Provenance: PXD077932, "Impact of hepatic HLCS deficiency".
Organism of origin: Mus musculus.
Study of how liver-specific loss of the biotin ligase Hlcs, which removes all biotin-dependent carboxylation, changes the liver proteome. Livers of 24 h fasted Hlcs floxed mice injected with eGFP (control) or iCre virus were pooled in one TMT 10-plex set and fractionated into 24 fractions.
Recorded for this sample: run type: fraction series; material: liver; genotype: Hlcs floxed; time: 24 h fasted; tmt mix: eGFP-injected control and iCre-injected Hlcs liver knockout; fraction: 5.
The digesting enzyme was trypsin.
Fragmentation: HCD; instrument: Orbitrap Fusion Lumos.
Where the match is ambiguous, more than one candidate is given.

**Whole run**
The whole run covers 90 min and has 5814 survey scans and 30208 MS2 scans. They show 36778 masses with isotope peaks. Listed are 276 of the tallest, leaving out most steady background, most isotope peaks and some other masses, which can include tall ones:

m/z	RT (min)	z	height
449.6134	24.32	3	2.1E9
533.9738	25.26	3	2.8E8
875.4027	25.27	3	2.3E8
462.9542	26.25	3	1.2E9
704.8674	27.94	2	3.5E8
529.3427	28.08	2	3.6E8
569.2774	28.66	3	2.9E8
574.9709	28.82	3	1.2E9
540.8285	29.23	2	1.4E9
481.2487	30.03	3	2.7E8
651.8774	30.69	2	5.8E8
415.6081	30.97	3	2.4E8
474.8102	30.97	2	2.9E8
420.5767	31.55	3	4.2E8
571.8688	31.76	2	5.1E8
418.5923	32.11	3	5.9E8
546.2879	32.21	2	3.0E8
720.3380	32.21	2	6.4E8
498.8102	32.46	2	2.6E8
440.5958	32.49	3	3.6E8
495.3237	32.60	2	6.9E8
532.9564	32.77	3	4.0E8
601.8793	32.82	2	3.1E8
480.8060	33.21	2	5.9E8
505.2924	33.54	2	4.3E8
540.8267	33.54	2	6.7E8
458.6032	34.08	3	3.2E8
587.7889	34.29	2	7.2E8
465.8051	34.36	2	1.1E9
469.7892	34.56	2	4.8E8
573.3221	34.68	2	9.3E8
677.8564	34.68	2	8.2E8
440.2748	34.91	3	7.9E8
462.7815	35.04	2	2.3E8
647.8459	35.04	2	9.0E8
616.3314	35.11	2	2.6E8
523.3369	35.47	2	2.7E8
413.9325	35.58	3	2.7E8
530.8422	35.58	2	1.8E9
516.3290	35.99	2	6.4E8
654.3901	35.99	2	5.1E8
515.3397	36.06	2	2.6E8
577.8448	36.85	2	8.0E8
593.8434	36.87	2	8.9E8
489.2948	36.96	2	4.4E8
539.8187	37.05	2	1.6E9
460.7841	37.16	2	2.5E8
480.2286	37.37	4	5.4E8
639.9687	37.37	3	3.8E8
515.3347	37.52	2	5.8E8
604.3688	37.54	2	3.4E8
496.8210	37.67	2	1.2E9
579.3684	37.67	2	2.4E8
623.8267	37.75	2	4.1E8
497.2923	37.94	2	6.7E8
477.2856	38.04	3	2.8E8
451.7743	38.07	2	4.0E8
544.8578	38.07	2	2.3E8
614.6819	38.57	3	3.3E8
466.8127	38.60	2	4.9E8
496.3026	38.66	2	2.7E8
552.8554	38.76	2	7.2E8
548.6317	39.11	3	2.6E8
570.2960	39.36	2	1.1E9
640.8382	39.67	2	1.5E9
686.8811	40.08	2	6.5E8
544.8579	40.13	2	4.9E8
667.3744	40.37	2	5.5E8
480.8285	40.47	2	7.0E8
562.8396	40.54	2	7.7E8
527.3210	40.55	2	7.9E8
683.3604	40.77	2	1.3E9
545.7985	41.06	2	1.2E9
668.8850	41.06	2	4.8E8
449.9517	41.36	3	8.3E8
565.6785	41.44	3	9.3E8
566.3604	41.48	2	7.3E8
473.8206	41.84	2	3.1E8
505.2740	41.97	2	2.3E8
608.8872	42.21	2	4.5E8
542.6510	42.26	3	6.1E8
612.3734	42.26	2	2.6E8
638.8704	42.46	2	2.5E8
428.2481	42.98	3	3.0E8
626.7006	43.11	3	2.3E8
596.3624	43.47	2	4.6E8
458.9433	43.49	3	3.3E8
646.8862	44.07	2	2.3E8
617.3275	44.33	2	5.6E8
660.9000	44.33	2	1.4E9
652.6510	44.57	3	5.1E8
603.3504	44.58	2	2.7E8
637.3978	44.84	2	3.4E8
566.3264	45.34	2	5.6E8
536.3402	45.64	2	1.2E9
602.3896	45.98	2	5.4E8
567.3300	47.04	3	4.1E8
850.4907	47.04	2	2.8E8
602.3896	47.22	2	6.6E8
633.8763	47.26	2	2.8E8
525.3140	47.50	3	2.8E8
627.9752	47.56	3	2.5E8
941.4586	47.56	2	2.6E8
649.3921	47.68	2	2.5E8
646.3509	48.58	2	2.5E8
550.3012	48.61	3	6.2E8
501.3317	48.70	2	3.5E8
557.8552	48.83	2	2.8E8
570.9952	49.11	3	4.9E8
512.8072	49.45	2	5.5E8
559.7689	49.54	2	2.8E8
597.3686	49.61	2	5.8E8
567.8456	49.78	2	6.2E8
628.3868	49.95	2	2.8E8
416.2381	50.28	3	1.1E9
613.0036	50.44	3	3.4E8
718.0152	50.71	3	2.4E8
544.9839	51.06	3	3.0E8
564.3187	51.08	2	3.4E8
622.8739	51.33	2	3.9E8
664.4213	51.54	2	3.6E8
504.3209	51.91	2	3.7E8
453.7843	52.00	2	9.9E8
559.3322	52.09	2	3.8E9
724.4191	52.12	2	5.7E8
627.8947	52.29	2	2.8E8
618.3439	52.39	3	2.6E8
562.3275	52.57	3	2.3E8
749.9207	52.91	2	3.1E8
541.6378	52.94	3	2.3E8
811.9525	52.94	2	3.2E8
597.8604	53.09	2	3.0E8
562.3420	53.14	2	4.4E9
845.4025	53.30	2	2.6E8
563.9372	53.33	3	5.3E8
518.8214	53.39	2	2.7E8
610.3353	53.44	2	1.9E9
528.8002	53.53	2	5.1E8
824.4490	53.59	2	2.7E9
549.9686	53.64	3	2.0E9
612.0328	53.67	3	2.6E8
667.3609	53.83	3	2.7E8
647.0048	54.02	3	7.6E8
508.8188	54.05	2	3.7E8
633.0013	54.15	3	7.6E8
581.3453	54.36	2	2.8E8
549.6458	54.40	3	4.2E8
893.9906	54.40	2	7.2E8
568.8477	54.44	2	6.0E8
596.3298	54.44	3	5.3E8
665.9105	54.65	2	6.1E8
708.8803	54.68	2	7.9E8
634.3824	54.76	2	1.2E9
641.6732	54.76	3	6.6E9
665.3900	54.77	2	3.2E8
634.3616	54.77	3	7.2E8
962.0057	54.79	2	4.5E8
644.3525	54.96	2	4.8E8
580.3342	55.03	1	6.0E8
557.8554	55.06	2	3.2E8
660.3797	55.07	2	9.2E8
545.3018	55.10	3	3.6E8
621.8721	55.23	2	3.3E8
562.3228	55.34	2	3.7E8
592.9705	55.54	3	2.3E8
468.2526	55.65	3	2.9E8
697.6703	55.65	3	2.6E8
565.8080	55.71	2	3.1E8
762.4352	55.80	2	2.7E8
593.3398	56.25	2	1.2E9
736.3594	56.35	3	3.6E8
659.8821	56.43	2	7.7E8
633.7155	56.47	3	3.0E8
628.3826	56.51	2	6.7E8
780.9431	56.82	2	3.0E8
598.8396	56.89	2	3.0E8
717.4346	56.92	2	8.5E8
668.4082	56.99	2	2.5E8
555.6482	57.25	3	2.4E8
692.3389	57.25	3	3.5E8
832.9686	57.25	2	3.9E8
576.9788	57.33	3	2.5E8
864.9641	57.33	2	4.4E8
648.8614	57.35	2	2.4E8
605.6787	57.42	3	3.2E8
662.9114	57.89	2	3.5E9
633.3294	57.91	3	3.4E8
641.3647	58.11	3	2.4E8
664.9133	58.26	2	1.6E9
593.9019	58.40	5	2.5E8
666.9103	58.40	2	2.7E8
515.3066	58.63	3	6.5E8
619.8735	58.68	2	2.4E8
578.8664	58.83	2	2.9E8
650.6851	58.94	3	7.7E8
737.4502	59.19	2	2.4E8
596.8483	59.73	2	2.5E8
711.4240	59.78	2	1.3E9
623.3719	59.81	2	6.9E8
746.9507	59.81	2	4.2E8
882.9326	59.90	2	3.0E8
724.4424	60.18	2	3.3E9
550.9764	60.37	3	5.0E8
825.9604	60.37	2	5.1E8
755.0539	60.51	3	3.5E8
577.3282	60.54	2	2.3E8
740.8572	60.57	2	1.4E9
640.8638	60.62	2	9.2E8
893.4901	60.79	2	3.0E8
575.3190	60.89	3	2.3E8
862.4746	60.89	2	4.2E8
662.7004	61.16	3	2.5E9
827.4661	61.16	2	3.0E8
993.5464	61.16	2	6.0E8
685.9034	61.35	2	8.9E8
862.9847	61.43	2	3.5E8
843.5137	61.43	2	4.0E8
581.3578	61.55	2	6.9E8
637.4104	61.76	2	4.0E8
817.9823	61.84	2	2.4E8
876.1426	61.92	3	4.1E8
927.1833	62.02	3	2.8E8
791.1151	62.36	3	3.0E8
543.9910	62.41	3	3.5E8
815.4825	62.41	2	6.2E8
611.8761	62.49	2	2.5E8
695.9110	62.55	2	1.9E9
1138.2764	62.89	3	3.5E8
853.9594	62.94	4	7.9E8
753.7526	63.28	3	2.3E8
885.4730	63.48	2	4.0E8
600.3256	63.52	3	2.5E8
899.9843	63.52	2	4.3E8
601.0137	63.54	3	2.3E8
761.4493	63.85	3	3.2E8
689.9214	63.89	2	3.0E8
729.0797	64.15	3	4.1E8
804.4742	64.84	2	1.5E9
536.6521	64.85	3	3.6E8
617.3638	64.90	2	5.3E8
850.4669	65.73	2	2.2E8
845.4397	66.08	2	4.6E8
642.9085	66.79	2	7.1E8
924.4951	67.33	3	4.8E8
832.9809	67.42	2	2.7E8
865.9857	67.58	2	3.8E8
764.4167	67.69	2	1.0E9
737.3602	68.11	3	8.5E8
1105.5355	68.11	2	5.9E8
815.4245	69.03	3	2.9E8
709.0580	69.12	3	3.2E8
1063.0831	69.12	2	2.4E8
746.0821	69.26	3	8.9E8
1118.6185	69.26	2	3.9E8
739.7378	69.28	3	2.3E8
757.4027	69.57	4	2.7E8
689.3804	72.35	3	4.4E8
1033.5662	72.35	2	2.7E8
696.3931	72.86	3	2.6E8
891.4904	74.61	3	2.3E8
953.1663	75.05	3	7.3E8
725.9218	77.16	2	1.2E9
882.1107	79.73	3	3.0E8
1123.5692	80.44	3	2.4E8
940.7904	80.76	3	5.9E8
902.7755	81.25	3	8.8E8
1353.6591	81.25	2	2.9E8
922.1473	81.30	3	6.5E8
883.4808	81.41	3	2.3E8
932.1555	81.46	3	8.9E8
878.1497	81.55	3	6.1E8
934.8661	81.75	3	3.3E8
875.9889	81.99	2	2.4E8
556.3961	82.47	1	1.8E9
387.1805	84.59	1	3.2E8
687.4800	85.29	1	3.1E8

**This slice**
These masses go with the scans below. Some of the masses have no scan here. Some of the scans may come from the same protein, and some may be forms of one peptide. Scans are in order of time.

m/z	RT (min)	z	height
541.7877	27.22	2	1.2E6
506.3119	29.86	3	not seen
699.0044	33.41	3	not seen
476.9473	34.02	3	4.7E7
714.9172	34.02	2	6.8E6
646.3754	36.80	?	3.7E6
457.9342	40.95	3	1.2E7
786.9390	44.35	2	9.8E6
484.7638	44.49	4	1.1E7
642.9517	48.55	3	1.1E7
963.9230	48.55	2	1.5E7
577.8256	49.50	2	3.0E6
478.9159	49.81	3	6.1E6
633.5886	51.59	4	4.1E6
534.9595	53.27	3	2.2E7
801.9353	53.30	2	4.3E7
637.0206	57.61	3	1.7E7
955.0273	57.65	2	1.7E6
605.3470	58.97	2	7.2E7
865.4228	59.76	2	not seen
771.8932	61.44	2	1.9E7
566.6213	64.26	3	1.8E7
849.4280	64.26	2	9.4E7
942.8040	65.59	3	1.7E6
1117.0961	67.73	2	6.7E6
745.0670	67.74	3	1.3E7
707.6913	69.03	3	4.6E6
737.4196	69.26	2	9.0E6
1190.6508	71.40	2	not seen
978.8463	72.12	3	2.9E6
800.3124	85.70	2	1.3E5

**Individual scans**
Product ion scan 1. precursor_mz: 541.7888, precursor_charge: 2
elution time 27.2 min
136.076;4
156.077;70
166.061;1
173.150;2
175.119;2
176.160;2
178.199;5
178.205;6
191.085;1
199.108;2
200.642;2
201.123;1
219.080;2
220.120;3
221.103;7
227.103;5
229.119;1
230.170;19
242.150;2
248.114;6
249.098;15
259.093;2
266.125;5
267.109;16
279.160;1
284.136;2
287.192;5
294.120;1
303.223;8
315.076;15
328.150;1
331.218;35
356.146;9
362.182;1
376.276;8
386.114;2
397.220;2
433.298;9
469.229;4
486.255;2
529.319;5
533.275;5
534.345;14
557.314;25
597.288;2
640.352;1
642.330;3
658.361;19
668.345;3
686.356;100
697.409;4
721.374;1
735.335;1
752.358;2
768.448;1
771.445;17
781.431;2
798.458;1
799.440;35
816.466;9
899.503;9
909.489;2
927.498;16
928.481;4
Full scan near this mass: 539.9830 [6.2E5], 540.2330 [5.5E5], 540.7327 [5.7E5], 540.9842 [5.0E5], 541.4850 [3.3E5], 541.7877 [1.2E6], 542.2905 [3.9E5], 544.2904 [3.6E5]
Peptide: (tmt)-TPEELQH
How sure: 0.99
Source protein: 2-hydroxyacyl-CoA lyase 1 (Hacl1, Q9QXE0)
Peaks accounted for: b4 686.356, y1 156.077, b5 799.440, b1 331.218, b3 557.314, a4 658.361, cleaved tag 230.170, a5 771.445, b6 927.498, y2-NH3 267.109, a6 899.503, internal-PEE 356.146, a1 303.223, y2-H2O 266.125, p-NH3++ 533.275, a3 529.319, internal-PE 227.103, internal-PEEL 469.229, b4-H2O 668.345, y6 752.358, y2 284.136, b5-H2O 781.431, internal-PEELQ 597.288, internal-PE-CO 199.108, b6-H2O 909.489, y3 397.220, internal-LQ 242.150, internal-EE 259.093, y6-NH3 735.335

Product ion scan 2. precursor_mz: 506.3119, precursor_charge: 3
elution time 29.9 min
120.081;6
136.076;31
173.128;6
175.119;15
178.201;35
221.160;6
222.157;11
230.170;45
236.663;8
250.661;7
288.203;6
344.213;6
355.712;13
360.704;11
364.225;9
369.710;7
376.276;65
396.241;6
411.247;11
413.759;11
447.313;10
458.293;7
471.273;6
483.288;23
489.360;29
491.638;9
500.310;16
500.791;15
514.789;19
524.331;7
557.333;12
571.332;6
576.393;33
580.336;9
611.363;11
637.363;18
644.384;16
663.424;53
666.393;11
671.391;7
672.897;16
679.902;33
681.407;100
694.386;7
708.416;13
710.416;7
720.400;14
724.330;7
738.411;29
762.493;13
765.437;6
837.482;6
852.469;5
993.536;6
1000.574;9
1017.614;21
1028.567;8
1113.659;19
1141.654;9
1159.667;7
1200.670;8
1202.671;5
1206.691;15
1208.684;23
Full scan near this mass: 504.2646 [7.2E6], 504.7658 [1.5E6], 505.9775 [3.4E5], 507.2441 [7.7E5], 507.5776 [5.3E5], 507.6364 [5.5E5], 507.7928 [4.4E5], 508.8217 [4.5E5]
Peptide: (tmt)-NRPGTVSSLK(tmt)
How sure: 0.99
Source protein: Protein DEK (Dek, Q7TNV0)
Peaks accounted for: y1 376.276, y4 663.424, cleaved tag 230.170, y3 576.393, y2 489.360, b5-NH3 738.411, b2-NH3 483.288, y8 1017.614, a9 1113.659, b8++ 514.789, b4-NH3 637.363, b2 500.310, y5 762.493, b9 1141.654, a8 1000.574, b3-NH3 580.336, b8 1028.567, b2++ 250.661, b5-NH3++ 369.710, b9++ 571.332, b7++ 471.273, b6-NH3 837.482, b1 344.213

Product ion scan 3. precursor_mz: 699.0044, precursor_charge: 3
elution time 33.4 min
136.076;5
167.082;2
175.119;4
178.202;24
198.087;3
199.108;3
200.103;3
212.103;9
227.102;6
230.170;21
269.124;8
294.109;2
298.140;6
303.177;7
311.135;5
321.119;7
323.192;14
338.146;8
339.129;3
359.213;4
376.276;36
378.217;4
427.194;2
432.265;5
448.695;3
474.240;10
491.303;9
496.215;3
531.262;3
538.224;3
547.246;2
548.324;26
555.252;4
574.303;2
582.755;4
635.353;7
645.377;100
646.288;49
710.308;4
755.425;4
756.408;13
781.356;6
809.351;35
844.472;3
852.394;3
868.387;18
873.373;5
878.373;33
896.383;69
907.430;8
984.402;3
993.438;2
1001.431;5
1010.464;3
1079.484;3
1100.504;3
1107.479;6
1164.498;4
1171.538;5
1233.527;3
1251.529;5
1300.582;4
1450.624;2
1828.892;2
Peptide: (tmt)-EDGDYSPNGSAQPGDK(tmt)
How sure: 0.99
Source protein: 2-oxoadipate dehydrogenase complex component E1 (Dhtkd1, A2ATU0)
Peaks accounted for: y4 645.377, b6 896.383, b4 646.288, y1 376.276, b5 809.351, b6-H2O 878.373, y3 548.324, cleaved tag 230.170, a6 868.387, y4++ 323.192, y5-NH3 756.408, b2 474.240, internal-PN 212.103, y2 491.303, internal-PNG 269.124, a5 781.356, b8 1107.479, imm Y 136.076, b10 1251.529, internal-PNGSAQ 555.252, y5-H2O++ 378.217, b1 359.213, b9 1164.498, y5-H2O 755.425, b10-H2O 1233.527, a8 1079.484, y6 844.472, internal-AQ 200.103, b3 531.262, b7 993.438, b12 1450.624, internal-PNGSA 427.194

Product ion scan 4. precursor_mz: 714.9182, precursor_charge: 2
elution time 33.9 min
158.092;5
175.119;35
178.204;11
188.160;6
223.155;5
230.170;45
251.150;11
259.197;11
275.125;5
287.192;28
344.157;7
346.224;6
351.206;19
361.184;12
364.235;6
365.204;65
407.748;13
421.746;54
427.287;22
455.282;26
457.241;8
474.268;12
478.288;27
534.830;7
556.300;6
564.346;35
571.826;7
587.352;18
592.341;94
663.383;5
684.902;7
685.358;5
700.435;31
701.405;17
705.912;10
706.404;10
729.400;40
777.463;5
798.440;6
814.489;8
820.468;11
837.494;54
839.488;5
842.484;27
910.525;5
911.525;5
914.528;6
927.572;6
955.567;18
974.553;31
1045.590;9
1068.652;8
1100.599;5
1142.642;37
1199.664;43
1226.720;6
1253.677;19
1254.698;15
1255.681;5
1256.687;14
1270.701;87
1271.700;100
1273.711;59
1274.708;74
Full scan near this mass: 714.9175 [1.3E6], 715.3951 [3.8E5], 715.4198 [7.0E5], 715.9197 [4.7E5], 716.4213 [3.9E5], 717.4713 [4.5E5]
Peptide: (tmt)-GPAHHLLLGER
How sure: 0.99
Source protein: Nicotinate-nucleotide pyrophosphorylase [carboxylating] (Qprt, Q91X91)
Peaks accounted for: b4 592.341, b5++ 365.204, y7 837.494, b6++ 421.746, cleaved tag 230.170, b5 729.400, y10 1142.642, y1 175.119, a4 564.346, y8 974.553, y6 700.435, b1 287.192, b7++ 478.288, b6 842.484, b3 455.282, a3 427.287, y5 587.352, b7 955.567, a5 701.405, y3 361.184, y4 474.268, internal-HL 251.150, y7-NH3 820.468, a1 259.197, p-H2O++ 705.912, p-NH3++ 706.404, y9 1045.590, b8 1068.652, y4-NH3 457.241, a6 814.489, b8++ 534.830, y10++ 571.826, y3-NH3 344.157, internal-HLL 364.235, internal-PAHHL 556.300, a7 927.572, internal-HH 275.125, y1-NH3 158.092, internal-HL-CO 223.155

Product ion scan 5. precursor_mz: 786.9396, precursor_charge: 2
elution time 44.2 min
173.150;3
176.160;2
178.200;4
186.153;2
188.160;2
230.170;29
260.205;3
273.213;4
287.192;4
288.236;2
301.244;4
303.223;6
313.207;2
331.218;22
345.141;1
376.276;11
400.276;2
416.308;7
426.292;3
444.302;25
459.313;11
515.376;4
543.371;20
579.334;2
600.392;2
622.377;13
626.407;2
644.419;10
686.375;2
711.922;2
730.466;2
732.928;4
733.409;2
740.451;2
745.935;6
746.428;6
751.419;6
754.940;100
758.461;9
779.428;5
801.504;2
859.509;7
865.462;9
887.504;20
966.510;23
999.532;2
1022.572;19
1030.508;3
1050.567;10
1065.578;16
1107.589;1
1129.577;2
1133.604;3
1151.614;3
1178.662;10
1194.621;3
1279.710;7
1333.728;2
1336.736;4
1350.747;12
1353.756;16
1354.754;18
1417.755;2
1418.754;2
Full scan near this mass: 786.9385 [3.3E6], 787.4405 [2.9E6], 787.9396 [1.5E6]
Peptide: (tmt)-TIVTNEYM(ox)K(tmt)
How sure: 0.99
Source protein: Phosphatidylinositol transfer protein beta isoform (Pitpnb, P53811)
Peaks accounted for: p-CH4SO++ 754.940, cleaved tag 230.170, b2 444.302, y6-CH4SO 966.510, b1 331.218, b3 543.371, b6 887.504, a7 1022.572, y7-CH4SO 1065.578, y3-CH4SO 622.377, y1 376.276, y2-CH4SO 459.313, b7 1050.567, b4 644.419, y8-CH4SO 1178.662, y5-CH4SO 865.462, b5 758.461, a2 416.308, a6 859.509, a1 303.223, y4-CH4SO 751.419, a3 515.376, b8-CH4SO 1133.604, y6 1030.508, b2-H2O 426.292, a5 730.466, b4-H2O 626.407, y3 686.375, b5-H2O 740.451, y7 1129.577, internal-TNE 345.141

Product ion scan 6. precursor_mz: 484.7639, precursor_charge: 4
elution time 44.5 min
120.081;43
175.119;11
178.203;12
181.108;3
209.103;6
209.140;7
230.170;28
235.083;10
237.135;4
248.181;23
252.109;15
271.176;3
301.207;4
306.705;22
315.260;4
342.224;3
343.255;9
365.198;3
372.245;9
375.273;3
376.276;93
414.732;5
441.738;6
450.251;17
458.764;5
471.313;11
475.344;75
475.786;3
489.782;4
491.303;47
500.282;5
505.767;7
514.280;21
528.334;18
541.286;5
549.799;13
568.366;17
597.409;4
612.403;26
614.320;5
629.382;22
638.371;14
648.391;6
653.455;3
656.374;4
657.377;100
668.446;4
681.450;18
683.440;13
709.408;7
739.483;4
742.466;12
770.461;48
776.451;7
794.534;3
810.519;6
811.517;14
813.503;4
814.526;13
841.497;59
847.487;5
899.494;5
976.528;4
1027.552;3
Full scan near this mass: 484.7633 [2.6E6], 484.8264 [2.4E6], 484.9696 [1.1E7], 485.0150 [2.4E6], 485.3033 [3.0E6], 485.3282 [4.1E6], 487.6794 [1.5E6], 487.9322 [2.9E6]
Peptide: (tmt)-NHFTVAQAEAFDK(tmt)
How sure: 0.99
Source protein: Sulfotransferase 2A8 (Sult2a8, Q8BGL3) (or a close relative)
Peaks accounted for: y1 376.276, y2 491.303, imm F 120.081, cleaved tag 230.170, b7++ 514.280, b6++ 450.251, y3 638.371, b8++ 549.799, y4 709.408, b7-NH3++ 505.767, b6-NH3++ 441.738, b9++ 614.320, b5++ 414.732, b6 899.494, b8-NH3++ 541.286, b4++ 365.198, b7 1027.552
Probable co-eluting peptide: (tmt)-LQGEIAHVK(tmt), charge 3, m/z 484.97; its peaks: b2 471.313, y2 475.344, b3 528.334, y3 612.403, b4 657.377, y4 683.440, b5 770.461, b6 841.497

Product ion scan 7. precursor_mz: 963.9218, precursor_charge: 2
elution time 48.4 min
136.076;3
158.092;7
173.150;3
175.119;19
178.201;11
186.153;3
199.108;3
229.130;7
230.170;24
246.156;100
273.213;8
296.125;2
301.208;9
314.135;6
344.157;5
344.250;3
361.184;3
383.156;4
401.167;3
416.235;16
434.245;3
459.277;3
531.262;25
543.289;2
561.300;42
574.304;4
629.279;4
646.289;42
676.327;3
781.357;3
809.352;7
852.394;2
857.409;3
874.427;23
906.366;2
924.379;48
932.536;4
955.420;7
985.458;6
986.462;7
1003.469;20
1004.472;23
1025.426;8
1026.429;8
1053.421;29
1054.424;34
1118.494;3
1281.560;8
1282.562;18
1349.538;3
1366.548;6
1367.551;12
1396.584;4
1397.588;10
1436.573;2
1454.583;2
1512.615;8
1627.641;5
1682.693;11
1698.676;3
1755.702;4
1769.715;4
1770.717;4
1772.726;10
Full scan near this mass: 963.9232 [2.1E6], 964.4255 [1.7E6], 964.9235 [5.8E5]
Peptide: (tmt)-ADDDYDEPTDSLDAR
How sure: 0.99
Source protein: Fibrinogen beta chain (Fgb, Q8K0E8)
Peaks accounted for: y2 246.156, b6 924.379, y5 561.300, b4 646.289, b7 13C 1054.424, b7 1053.421, b3 531.262, cleaved tag 230.170, y9 13C 1004.472, y8 874.427, y9 1003.469, y1 175.119, b2 416.235, b1 301.208, y11 1281.560, a1 273.213, a7 13C 1026.429, a7 1025.426, y9-H2O 13C 986.462, b5 809.352, y2-NH3 229.130, y1-NH3 158.092, internal-PTD 314.135, y9-H2O 985.458, b10 1366.548, y3-NH3 344.157, internal-PTDSLD 629.279, y12 1396.584, a5 781.357, y3 361.184, y10 1118.494, internal-PTDS 401.167, imm Y 136.076, y6 676.327, internal-PT 199.108, internal-PTD-H2O 296.125, b6-H2O 906.366, y5-H2O 543.289

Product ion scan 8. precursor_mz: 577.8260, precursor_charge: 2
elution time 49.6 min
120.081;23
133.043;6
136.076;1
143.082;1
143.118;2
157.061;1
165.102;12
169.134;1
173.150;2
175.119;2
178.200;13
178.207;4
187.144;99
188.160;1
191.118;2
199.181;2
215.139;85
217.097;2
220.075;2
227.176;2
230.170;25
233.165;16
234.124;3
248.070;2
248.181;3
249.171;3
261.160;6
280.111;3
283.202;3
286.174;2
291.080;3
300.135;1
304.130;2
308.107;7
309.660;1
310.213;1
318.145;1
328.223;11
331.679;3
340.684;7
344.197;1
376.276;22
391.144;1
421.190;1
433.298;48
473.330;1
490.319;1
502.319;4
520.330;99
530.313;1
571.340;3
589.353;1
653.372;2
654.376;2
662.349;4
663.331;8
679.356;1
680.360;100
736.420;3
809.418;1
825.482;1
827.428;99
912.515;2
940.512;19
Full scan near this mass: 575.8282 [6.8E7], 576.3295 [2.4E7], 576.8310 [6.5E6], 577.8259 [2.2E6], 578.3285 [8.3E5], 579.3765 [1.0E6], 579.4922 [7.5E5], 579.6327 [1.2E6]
Peptide: TLIFC(cam)SGK(tmt)
How sure: 0.99
Source protein: 2-oxoadipate dehydrogenase complex component E1 (Dhtkd1, A2ATU0)
Peaks accounted for: y4 680.360, y5 827.428, y3 520.330, a2 187.144, b2 215.139, y2 433.298, cleaved tag 230.170, imm F 120.081, y1 376.276, y6 940.512, internal-IF-CO 233.165, b3 328.223, y4-NH3 663.331, y4++ 340.684, internal-FC(cam) 308.107, imm C(cam) 133.043, internal-IF 261.160, y4-H2O 662.349, y3-H2O 502.319, y4-H2O++ 331.679, internal-FC(cam)-CO 280.111, internal-LI-CO 199.181, internal-C(cam)S 248.070, internal-LI 227.176, internal-C(cam)S-CO 220.075, b3-H2O 310.213, internal-IFC(cam) 421.190, y5-H2O 809.418

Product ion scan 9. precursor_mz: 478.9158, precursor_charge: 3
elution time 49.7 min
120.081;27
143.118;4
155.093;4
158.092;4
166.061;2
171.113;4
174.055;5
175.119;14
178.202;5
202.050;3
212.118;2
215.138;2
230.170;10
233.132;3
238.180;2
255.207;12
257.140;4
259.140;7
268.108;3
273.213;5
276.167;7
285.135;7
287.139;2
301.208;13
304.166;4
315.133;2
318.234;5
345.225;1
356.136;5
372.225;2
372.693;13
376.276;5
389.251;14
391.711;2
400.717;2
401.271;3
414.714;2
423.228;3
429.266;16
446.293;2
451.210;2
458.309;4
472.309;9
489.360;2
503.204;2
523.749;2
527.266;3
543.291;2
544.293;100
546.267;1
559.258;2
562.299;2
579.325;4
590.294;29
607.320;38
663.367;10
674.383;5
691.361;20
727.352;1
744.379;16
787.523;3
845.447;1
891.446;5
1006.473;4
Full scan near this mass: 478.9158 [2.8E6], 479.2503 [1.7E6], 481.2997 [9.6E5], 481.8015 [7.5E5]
Peptide: (tmt)-AQDFHW(diox)LTR
How sure: 0.90
Source protein: 2-hydroxyacyl-CoA lyase 1 (Hacl1, Q9QXE0)
Peaks accounted for: b3 544.293, y4 607.320, y4-NH3 590.294, imm F 120.081, b4 691.361, b2 429.266, y5 744.379, y3 389.251, y1 175.119, y5++ 372.693, b1 301.208, cleaved tag 230.170, a4 663.367, y2-NH3 259.140, internal-FH 285.135, y2 276.167, internal-HW(diox) 356.136, a1 273.213, y6 891.446, y1-NH3 158.092, internal-FH-CO 257.140, y4++ 304.166, y7 1006.473, a2 401.271, b3-NH3 527.266, b6++ 523.749, y8-NH3++ 559.258, b5++ 414.714, internal-LT 215.138, internal-FHW(diox) 503.204, y3-NH3 372.225, y5-NH3 727.352

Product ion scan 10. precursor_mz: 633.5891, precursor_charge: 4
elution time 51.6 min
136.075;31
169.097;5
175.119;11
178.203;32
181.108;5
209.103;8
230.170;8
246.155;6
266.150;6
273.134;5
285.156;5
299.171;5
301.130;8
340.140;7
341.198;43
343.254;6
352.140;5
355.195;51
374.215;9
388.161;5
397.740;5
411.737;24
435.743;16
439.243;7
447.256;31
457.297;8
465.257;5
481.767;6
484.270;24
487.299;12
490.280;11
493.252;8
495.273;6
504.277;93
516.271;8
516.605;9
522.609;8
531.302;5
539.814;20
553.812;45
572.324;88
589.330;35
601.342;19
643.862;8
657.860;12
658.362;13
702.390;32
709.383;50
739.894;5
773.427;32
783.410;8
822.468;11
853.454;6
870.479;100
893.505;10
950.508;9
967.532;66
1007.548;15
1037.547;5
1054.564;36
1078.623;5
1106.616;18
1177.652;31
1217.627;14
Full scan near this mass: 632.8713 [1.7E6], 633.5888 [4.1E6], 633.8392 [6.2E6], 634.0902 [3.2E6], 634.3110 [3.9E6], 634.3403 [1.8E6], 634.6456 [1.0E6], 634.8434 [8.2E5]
Peptide: (tmt)-LNDHLANVAHYSPPATNLQAR
How sure: 0.99
Source protein: 2-oxoadipate dehydrogenase complex component E1 (Dhtkd1, A2ATU0)
Peaks accounted for: y8 870.479, b7++ 504.277, b3 572.324, y9 967.532, b4++ 355.195, b4 709.383, b8++ 553.812, y10 1054.564, b9++ 589.330, y7 773.427, y6 702.390, b6++ 447.256, b9 1177.652, imm Y 136.075, b5++ 411.737, y9++ 484.270, y5 601.342, b8 1106.616, y8++ 435.743, b7 1007.548, y11 1217.627, b10++ 13C 658.362, y4 487.299, b10++ 657.860, b5 822.468, y1 175.119, b6 893.505, y9-NH3 950.508, y3 374.215, b2 457.297, internal-HY 301.130, cleaved tag 230.170, internal-AH 209.103, y8-NH3 853.454, y2 246.155, b1 343.254, internal-PPA 266.150, b7-H2O++ 495.273, y10-NH3 1037.547, internal-AH-CO 181.108, internal-HYS 388.161, internal-LAN 299.171, internal-PA 169.097, internal-ANV 285.156, internal-HY-CO 273.134, a8 1078.623

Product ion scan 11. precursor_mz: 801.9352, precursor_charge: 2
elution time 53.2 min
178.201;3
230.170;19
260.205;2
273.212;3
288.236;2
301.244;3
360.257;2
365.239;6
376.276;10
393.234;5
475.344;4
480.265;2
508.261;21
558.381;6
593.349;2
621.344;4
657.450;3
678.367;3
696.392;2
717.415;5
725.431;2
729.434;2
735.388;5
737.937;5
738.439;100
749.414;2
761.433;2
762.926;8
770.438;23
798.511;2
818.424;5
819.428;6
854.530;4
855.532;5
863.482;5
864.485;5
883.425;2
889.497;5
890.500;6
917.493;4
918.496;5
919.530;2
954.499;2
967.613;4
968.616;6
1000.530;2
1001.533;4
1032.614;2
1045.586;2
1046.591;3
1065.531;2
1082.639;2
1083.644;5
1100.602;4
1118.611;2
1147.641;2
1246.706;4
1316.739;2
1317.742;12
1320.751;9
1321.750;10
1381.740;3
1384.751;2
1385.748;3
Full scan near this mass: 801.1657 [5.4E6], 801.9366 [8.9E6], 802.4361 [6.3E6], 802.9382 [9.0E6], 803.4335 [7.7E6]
Peptide: (tmt)-YDLGGM(ox)VM(ox)VK(tmt)
How sure: 0.99
Source protein: Nicotinate-nucleotide pyrophosphorylase [carboxylating] (Qprt, Q91X91)
Peaks accounted for: b2 508.261, cleaved tag 230.170, y1 376.276, y3-CH4SO 558.381, a1 365.239, b6-CH4SO 818.424, b5 735.388, b1 393.234, y2 475.344, b3 621.344, b7-CH4SO 917.493, y4-CH4SO 657.450, b4 678.367, a3 593.349, a2 480.265

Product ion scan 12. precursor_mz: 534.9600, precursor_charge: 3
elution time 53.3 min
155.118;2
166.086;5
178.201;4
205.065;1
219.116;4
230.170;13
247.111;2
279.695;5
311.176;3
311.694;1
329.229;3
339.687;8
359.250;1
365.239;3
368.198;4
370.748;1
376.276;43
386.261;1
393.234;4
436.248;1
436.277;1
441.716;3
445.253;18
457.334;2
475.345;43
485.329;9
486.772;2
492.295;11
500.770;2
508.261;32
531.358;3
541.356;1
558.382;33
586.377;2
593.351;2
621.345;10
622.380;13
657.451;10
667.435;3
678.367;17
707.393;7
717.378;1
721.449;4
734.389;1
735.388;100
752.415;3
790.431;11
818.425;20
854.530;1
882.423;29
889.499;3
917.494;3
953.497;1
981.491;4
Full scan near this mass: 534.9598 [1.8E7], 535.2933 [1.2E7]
The same neutral mass as scan 11, at another charge and at about the same time. The peaks in common include scan 11's b1, b2, b3, b4, b5, y1 and y2.
Peptide: (tmt)-YDLGGM(ox)VM(ox)VK(tmt)
How sure: 0.99
Source protein: Nicotinate-nucleotide pyrophosphorylase [carboxylating] (Qprt, Q91X91)
Peaks accounted for: b5 735.388, y1 376.276, y2 475.345, y3-CH4SO 558.382, b2 508.261, b6 882.423, b6-CH4SO 818.425, b4 678.367, y3 622.380, cleaved tag 230.170, b3 621.345, y4-CH4SO 657.451, a5 707.393, y3-CH4SO++ 279.695, internal-M(ox)V-CO 219.116, y4 721.449, b1 393.234, b7 981.491, b7-CH4SO 917.494, a1 365.239, internal-M(ox)V 247.111, a3 593.351, y2-H2O 457.334, y3++ 311.694, a7 953.497, internal-GM(ox) 205.065, b5-H2O 717.378, y1-NH3 359.250

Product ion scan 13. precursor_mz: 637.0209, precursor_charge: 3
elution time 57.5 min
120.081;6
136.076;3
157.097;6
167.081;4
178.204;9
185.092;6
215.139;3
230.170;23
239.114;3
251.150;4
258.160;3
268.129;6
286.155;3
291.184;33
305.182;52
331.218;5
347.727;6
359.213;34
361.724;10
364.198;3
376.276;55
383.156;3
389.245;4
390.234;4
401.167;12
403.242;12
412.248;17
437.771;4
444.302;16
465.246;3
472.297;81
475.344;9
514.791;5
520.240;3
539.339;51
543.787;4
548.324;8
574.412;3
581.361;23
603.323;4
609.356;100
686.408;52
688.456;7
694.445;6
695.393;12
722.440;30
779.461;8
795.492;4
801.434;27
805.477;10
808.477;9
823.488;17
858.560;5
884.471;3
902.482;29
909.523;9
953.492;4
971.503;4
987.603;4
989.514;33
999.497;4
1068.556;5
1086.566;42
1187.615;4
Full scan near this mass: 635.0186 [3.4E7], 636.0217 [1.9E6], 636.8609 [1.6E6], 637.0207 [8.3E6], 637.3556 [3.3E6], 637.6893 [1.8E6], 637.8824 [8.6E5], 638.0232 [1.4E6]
Peptide: (tmt)-EIHLTPSTDFYK(tmt)
How sure: 0.99
Source protein: Protein transport protein Sec24A (Sec24a, Q3U2P1)
Peaks accounted for: b3 609.356, b2 472.297, y1 376.276, b3++ 305.182, y3 686.408, y2 539.339, y7 1086.566, b1 359.213, y6 989.514, b4 722.440, y5 902.482, y4 801.434, a3 581.361, cleaved tag 230.170, b5 823.488, b5++ 412.248, a2 444.302, b5-H2O++ 403.242, internal-PSTD 401.167, b5-H2O 805.477, b4++ 361.724, internal-PS-CO 157.097, a4 694.445, internal-PS 185.092, imm F 120.081, a1 331.218, y7-H2O 1068.556, internal-PS-H2O 167.081, a5 795.492, internal-IH 251.150, y8 1187.615, b9-H2O++ 603.323, y6-H2O 971.503, y7++ 543.787, imm Y 136.076, y5-H2O 884.471, internal-LT 215.139

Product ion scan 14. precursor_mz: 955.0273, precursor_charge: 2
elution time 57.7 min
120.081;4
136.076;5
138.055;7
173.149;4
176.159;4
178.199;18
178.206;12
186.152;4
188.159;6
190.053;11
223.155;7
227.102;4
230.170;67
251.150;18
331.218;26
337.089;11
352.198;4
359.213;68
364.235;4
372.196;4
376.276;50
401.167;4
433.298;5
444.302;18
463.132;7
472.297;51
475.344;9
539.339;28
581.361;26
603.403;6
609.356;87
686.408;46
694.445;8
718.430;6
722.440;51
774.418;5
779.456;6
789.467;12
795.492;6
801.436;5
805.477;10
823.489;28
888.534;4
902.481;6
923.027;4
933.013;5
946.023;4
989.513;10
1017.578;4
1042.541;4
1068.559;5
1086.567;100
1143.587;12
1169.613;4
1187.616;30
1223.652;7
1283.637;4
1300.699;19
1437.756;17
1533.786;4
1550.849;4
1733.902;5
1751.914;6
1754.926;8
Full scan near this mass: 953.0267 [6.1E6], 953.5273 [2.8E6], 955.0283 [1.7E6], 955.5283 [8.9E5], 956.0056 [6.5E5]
Same neutral mass as scan 13, in a different charge state and at about the same time. The peaks in common include scan 13's y1, y2, y3, y4, y5, y6, y7 and y8.
Peptide: (tmt)-EIHLTPSTDFYK(tmt)
How sure: 0.99
Source protein: Protein transport protein Sec24A (Sec24a, Q3U2P1)
Peaks accounted for: y7 1086.567, b3 609.356, b1 359.213, cleaved tag 230.170, b2 472.297, b4 722.440, y1 376.276, y3 686.408, y8 1187.616, y2 539.339, b5 823.489, a3 581.361, a1 331.218, y9 1300.699, internal-IH 251.150, a2 444.302, y10 1437.756, b5-H2O 805.477, y6 989.513, a4 694.445, internal-IH-CO 223.155, b9 1223.652, a5 795.492, y5 902.481, y7-H2O 1068.559, y4 801.436, imm Y 136.076, internal-HLT 352.198, b11 1533.786, imm F 120.081, internal-PSTD 401.167, y11 1550.849, p-H2O++ 946.023, y8-H2O 1169.613, internal-IHL 364.235

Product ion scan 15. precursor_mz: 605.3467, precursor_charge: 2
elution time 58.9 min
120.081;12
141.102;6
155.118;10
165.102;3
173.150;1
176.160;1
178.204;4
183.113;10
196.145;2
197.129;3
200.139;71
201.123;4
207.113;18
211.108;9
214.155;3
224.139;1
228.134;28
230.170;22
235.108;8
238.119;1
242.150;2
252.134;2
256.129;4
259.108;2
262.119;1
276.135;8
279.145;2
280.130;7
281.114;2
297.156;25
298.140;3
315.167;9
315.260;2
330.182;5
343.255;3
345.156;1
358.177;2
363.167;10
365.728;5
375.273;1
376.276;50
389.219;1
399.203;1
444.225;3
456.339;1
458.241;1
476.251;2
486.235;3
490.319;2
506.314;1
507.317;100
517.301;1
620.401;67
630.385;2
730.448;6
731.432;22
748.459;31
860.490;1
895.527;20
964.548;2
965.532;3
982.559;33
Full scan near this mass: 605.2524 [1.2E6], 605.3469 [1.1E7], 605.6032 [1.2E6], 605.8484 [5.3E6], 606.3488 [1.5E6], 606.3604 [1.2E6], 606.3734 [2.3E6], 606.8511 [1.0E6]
Peptide: NISFQIMK(tmt)
How sure: 0.99
Source protein: Sulfotransferase 2A8 (Sult2a8, Q8BGL3)
Peaks accounted for: y2 507.317, a2 200.139, y3 620.401, y1 376.276, y6 982.559, y4 748.459, b2 228.134, b3-H2O 297.156, cleaved tag 230.170, y4-NH3 731.432, y5 895.527, internal-SF-CO 207.113, imm F 120.081, internal-SFQ 363.167, internal-IS-H2O 183.113, b3 315.167, b2-NH3 211.108, internal-FQ 276.135, internal-SF 235.108, y4-H2O 730.448, internal-IS 201.123, y6-NH3 965.532, internal-QI-CO 214.155, b3-NH3 298.140, b4-H2O 444.225, internal-ISFQ 476.251, y6-H2O 964.548, internal-QI 242.150, internal-SFQ-H2O 345.156, internal-FQI 389.219

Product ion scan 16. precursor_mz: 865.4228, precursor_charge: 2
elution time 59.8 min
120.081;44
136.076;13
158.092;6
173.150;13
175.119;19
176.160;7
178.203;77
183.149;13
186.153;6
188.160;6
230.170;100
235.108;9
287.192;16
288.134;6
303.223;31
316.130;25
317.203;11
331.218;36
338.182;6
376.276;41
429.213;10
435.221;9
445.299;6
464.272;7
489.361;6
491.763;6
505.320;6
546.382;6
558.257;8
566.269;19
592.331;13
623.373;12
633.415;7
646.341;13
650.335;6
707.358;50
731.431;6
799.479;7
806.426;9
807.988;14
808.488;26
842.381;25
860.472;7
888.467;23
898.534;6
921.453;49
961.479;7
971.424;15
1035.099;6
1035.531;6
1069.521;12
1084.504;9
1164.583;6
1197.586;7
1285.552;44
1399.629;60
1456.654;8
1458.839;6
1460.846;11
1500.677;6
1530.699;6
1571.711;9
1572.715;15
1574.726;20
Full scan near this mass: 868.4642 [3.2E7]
Peptide: (tmt)-TPW(diox)IEFENNYR
How sure: 0.90
Source protein: Sulfotransferase 2A8 (Sult2a8, Q8BGL3)
Peaks accounted for: cleaved tag 230.170, y10 1399.629, y9-NH3 1285.552, imm F 120.081, b1 331.218, a1 303.223, y6 842.381, b5 888.467, y4 566.269, y1 175.119, y7 971.424, b3 646.341, imm Y 136.076, internal-PW(diox)I 429.213, y8 1084.504, internal-PW(diox)IE 558.257, a5 860.472, b7 1164.583, y2 338.182, y1-NH3 158.092, b6 1035.531

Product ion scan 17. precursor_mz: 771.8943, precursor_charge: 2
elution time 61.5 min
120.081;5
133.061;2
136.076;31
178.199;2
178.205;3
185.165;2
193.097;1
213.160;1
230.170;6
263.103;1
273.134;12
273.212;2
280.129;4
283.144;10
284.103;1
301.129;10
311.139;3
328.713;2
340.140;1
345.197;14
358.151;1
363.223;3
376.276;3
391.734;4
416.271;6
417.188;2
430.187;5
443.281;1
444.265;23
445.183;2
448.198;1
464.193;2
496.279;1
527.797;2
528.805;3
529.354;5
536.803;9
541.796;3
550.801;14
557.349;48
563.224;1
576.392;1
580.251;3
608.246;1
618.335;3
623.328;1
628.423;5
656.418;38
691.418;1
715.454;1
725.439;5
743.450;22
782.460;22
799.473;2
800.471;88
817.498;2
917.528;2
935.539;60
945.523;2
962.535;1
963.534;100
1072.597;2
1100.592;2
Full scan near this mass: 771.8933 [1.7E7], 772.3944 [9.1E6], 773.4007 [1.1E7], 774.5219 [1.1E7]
Peptide: (tmt)-DVLVSGYHYFN
How sure: 0.99
Source protein: Sulfotransferase 2A8 (Sult2a8, Q8BGL3)
Peaks accounted for: b7 963.534, b6 800.471, a7 935.539, b3 557.349, b4 656.418, imm Y 136.076, b2 444.265, b5 743.450, b6-H2O 782.460, b8++ 550.801, b1 345.197, internal-YH-CO 273.134, internal-YH 301.129, internal-YF-CO 283.144, a2 416.271, cleaved tag 230.170, a3 529.354, b5-H2O 725.439, imm F 120.081, a4 628.423, y2 280.129, y4 580.251, b8-H2O++ 541.796, internal-YF 311.139, internal-VL-CO 185.165, a8 1072.597, b8 1100.592, b7-H2O 945.523, internal-SGYH 445.183, y1 133.061, internal-YHY 464.193, a5 715.454, y2-NH3 263.103, y4-NH3 563.224, internal-GYH 358.151, internal-VL 213.160, b9-H2O++ 623.328, internal-HYF 448.198

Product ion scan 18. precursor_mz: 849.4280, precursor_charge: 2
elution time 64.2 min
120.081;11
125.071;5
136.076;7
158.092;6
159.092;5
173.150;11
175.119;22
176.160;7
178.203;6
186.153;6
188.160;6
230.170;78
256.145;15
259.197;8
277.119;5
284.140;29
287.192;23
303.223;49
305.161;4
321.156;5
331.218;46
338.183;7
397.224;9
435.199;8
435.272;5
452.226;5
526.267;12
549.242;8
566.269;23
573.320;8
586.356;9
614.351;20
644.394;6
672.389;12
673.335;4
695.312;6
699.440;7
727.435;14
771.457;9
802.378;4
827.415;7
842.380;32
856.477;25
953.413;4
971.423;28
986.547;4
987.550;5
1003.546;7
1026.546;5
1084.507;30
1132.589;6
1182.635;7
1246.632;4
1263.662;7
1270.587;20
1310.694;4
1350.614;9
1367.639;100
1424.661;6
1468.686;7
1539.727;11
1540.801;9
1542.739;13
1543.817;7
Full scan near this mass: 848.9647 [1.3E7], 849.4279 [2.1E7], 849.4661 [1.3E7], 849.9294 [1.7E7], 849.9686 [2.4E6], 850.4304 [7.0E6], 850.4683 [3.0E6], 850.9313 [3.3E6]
Against scan 16, the neutral mass is about 31.99 Da lighter. The peaks in common include that scan's b1, y1, y2, y4, y6, y7 and y8. Shifted by that mass: scan 16's b3 to 614.351, b5 to 856.477, b6 to 1003.546, b7 to 1132.589, y10 to 1367.639.
Peptide: (tmt)-TPWIEFENNYR
How sure: 0.99
Source protein: Sulfotransferase 2A8 (Sult2a8, Q8BGL3)
Peaks accounted for: y10 1367.639, cleaved tag 230.170, a1 303.223, b1 331.218, y6 842.380, y8 1084.507, internal-PW 284.140, y7 971.423, b5 856.477, y4 566.269, y1 175.119, y9 1270.587, b3 614.351, internal-PW-CO 256.145, b4 727.435, internal-PWIE 526.267, imm F 120.081, a3 586.356, y10-NH3 1350.614, internal-PWI 397.224, y4-NH3 549.242, y3-NH3 435.199, b6 1003.546, imm Y 136.076, y2 338.183, a4 699.440, y5 695.312, y1-NH3 158.092, b7 1132.589, y2-NH3 321.156, y3 452.226, imm W 159.092, internal-EF 277.119, internal-PWIEFE 802.378, y7-H2O 953.413, b8 1246.632, internal-PWIEF 673.335

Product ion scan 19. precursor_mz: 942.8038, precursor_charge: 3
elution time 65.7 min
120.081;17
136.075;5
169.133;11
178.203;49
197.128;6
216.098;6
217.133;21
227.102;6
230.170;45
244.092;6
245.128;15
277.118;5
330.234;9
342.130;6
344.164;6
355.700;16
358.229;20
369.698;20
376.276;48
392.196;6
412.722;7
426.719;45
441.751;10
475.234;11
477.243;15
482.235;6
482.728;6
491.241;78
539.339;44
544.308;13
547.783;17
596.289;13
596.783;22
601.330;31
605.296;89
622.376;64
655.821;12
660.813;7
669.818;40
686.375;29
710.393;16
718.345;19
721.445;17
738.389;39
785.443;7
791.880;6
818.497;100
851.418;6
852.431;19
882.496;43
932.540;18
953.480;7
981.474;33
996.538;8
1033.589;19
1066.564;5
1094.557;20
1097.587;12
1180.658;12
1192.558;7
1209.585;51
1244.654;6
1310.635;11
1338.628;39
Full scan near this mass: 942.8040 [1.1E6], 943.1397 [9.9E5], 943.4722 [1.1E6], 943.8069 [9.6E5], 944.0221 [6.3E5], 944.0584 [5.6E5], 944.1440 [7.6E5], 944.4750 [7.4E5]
Peptide: (tmt)-QWGHNELDEPFFTNPVM(ox)YK(tmt)
How sure: 0.99
Source protein: 2-oxoadipate dehydrogenase complex component E1 (Dhtkd1, A2ATU0)
Peaks accounted for: y5-CH4SO 818.497, b8++ 605.296, b6++ 491.241, y3-CH4SO 622.376, b8 1209.585, y1 376.276, cleaved tag 230.170, b5++ 426.719, y2 539.339, y5 882.496, b9++ 669.818, b9 1338.628, b4 738.389, b6 981.474, b3 601.330, y3 686.375, b8-NH3++ 596.783, internal-PF-CO 217.133, b4++ 369.698, b7 1094.557, b1 358.229, b10++ 718.345, y7-CH4SO 1033.589, b5 852.431, y6-CH4SO 932.540, b7++ 547.783, y4-CH4SO 721.445, imm F 120.081, a4 710.393, internal-PF 245.128, b2 544.308, b8-H2O++ 596.289, y7 1097.587, y8-CH4SO 1180.658, internal-PV-CO 169.133, a9 1310.635, y5++ 441.751, a1 330.234, y6 996.538, a6 953.480, b8-NH3 1192.558, y4 785.443, b9-H2O++ 660.813, internal-NE 244.092, b6-H2O++ 482.235, b11++ 791.880, internal-EP 227.102, internal-PVM(ox) 344.164, internal-DEP 342.130, internal-PV 197.128, b6-NH3++ 482.728, internal-PFF 392.196, internal-TN 216.098, y8 1244.654, imm Y 136.075, a7 1066.564

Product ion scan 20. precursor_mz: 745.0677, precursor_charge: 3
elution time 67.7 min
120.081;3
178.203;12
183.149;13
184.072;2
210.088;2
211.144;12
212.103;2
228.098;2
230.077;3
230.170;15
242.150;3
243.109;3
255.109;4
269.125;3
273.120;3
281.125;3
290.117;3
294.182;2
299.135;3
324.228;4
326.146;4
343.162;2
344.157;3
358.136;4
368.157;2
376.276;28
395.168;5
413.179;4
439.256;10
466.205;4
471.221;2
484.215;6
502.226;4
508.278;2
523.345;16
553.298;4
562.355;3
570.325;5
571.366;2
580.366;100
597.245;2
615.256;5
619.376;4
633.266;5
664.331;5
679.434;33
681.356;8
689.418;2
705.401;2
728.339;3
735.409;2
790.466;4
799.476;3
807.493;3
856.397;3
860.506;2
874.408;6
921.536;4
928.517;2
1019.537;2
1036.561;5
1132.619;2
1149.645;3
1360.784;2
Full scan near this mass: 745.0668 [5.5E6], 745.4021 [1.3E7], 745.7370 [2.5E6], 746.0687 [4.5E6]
Peptide: AGGSASAMLQPLLDNQVGFK(tmt)
How sure: 0.99
Source protein: Proteasome subunit beta type-1 (Psmb1, O09061)
Peaks accounted for: y3 580.366, y4 679.434, y1 376.276, y2 523.345, cleaved tag 230.170, internal-PL-CO 183.149, internal-PL 211.144, internal-PLLD 439.256, internal-PLLDNQ 681.356, b10 874.408, b7-H2O 484.215, b8 633.266, b8-H2O 615.256, y7 1036.561, y5-NH3 790.466, b5-H2O 326.146, b4-H2O 255.109, y6 921.536, b7 502.226, internal-PLL 324.228, b6-H2O 413.179, internal-DNQ 358.136, internal-PLLDN 553.298, y5 807.493, internal-LQ 242.150, b9-H2O 728.339, imm F 120.081, internal-DN 230.077, b4 273.120, internal-NQ 243.109, internal-SAM 290.117, y8 1149.645, b10-H2O 856.397, y3-H2O 562.355, b5 344.157, internal-LDN 343.162, y7-NH3 1019.537, y8-NH3 1132.619, internal-LDNQ 471.221

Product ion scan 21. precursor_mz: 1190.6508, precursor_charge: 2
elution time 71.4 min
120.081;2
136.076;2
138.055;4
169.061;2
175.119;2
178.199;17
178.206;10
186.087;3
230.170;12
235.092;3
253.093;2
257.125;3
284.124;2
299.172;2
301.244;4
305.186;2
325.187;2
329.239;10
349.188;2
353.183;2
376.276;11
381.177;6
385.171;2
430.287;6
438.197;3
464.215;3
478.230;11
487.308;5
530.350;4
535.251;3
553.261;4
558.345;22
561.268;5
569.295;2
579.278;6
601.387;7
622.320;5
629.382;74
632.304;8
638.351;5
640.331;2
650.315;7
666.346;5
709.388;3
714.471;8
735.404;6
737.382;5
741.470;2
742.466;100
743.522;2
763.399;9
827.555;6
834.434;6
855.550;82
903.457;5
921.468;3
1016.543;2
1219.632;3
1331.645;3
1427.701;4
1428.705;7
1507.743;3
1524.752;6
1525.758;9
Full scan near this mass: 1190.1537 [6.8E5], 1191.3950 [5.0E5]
Peptide: unidentified

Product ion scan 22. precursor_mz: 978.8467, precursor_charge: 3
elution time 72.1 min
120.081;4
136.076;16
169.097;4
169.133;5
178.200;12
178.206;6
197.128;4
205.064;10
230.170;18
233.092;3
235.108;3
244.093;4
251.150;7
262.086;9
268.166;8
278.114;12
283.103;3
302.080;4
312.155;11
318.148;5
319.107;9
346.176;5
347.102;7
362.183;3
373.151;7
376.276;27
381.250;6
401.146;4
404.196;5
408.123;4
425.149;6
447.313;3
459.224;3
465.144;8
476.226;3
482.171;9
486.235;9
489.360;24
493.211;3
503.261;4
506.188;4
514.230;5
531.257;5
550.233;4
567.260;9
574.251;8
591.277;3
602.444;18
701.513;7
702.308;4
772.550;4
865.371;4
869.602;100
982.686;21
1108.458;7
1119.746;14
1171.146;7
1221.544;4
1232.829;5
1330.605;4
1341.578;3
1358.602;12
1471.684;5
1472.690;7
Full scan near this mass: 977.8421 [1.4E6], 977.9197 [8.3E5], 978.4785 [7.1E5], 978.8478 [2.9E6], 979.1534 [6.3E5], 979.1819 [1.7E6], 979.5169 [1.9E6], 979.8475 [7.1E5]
Peptide: YNM(ox)GLPVDFDQYNELHLPAVILK(tmt)
How sure: 0.99
Source protein: Rho GTPase-activating protein 1 (Arhgap1, Q5FWK3)
Peaks accounted for: y6 869.602, y1 376.276, y2 489.360, y7 982.686, y3 602.444, cleaved tag 230.170, imm Y 136.076, y8 1119.746, b2 278.114, internal-PVD 312.155, internal-M(ox)G 205.064, internal-NM(ox)G 319.107, b4 482.171, internal-NM(ox) 262.086, internal-GLP 268.166, b4-NH3 465.144, internal-PVDFD 574.251, y4 701.513, internal-LH 251.150, internal-LPAV 381.250, b3 425.149, internal-M(ox)GL 318.148, internal-PV-CO 169.133, b5-CH4SO 531.257, y9 1232.829, y5 772.550, internal-DQ 244.093, b3-NH3 408.123, internal-PVDFDQ 702.308, internal-PA 169.097, internal-PV 197.128, internal-DFDQ 506.188, imm F 120.081, internal-PVDF 459.224

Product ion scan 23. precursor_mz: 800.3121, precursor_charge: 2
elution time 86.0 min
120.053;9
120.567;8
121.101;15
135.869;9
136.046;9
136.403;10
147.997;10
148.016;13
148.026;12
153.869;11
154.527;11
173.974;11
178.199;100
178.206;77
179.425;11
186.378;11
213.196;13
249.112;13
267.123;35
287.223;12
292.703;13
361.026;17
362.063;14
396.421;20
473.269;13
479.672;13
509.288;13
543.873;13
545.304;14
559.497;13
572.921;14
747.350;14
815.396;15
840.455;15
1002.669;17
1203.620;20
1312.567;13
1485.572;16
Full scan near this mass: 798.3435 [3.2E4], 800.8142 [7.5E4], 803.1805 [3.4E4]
Peptide: unidentified

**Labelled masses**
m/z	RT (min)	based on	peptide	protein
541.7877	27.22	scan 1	(tmt)-TPEELQH	Hacl1
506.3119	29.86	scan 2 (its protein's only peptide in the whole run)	(tmt)-NRPGTVSSLK(tmt)	Dek (rests on one peptide)
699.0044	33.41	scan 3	(tmt)-EDGDYSPNGSAQPGDK(tmt)	Dhtkd1
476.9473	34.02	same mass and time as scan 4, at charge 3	(tmt)-GPAHHLLLGER	Qprt
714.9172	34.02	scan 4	(tmt)-GPAHHLLLGER	Qprt
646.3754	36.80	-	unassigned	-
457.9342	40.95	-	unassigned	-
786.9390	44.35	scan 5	(tmt)-TIVTNEYM(ox)K(tmt)	Pitpnb
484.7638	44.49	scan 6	(tmt)-NHFTVAQAEAFDK(tmt)	Sult2a8 (or a close relative)
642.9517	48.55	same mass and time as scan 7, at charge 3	(tmt)-ADDDYDEPTDSLDAR	Fgb
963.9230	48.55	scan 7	(tmt)-ADDDYDEPTDSLDAR	Fgb
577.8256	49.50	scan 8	TLIFC(cam)SGK(tmt)	Dhtkd1
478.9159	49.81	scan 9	(tmt)-AQDFHW(diox)LTR	Hacl1
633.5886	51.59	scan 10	(tmt)-LNDHLANVAHYSPPATNLQAR	Dhtkd1
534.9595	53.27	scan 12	(tmt)-YDLGGM(ox)VM(ox)VK(tmt)	Qprt
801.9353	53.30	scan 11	(tmt)-YDLGGM(ox)VM(ox)VK(tmt)	Qprt
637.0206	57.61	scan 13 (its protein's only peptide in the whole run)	(tmt)-EIHLTPSTDFYK(tmt)	Sec24a (rests on one peptide)
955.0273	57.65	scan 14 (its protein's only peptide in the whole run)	(tmt)-EIHLTPSTDFYK(tmt)	Sec24a (rests on one peptide)
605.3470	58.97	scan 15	NISFQIMK(tmt)	Sult2a8
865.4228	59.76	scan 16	(tmt)-TPW(diox)IEFENNYR	Sult2a8
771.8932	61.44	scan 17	(tmt)-DVLVSGYHYFN	Sult2a8
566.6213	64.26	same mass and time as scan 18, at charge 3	(tmt)-TPWIEFENNYR	Sult2a8
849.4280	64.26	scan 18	(tmt)-TPWIEFENNYR	Sult2a8
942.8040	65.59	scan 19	(tmt)-QWGHNELDEPFFTNPVM(ox)YK(tmt)	Dhtkd1
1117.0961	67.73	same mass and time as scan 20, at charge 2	AGGSASAMLQPLLDNQVGFK(tmt)	Psmb1
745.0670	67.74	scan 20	AGGSASAMLQPLLDNQVGFK(tmt)	Psmb1
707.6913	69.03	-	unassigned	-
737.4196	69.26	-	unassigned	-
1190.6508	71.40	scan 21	unassigned	-
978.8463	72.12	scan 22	YNM(ox)GLPVDFDQYNELHLPAVILK(tmt)	Arhgap1
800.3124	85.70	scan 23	unassigned	-

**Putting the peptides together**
- Scans 1 and 9: 2 peptides of 2-hydroxyacyl-CoA lyase 1 (Hacl1, Q9QXE0). These scans cover residues 537-543 and 570-578 of its 581 residues.
- Scans 3, 8, 10 and 19: 4 peptides of 2-oxoadipate dehydrogenase complex component E1 (Dhtkd1, A2ATU0). These scans cover residues 310-325, 433-451, 489-509 and 805-812 of its 921 residues.
- Scans 4, 11 and 12: 2 peptides of Nicotinate-nucleotide pyrophosphorylase [carboxylating] (Qprt, Q91X91). These scans cover residues 92-102 and 162-171 of its 299 residues.
- Scans 6, 15, 16, 17 and 18: 4 peptides of Sulfotransferase 2A8 (Sult2a8, Q8BGL3). These scans cover residues 75-85, 125-135, 217-224 and 253-265 of its 282 residues. 1 of the peptides could also come from a close relative.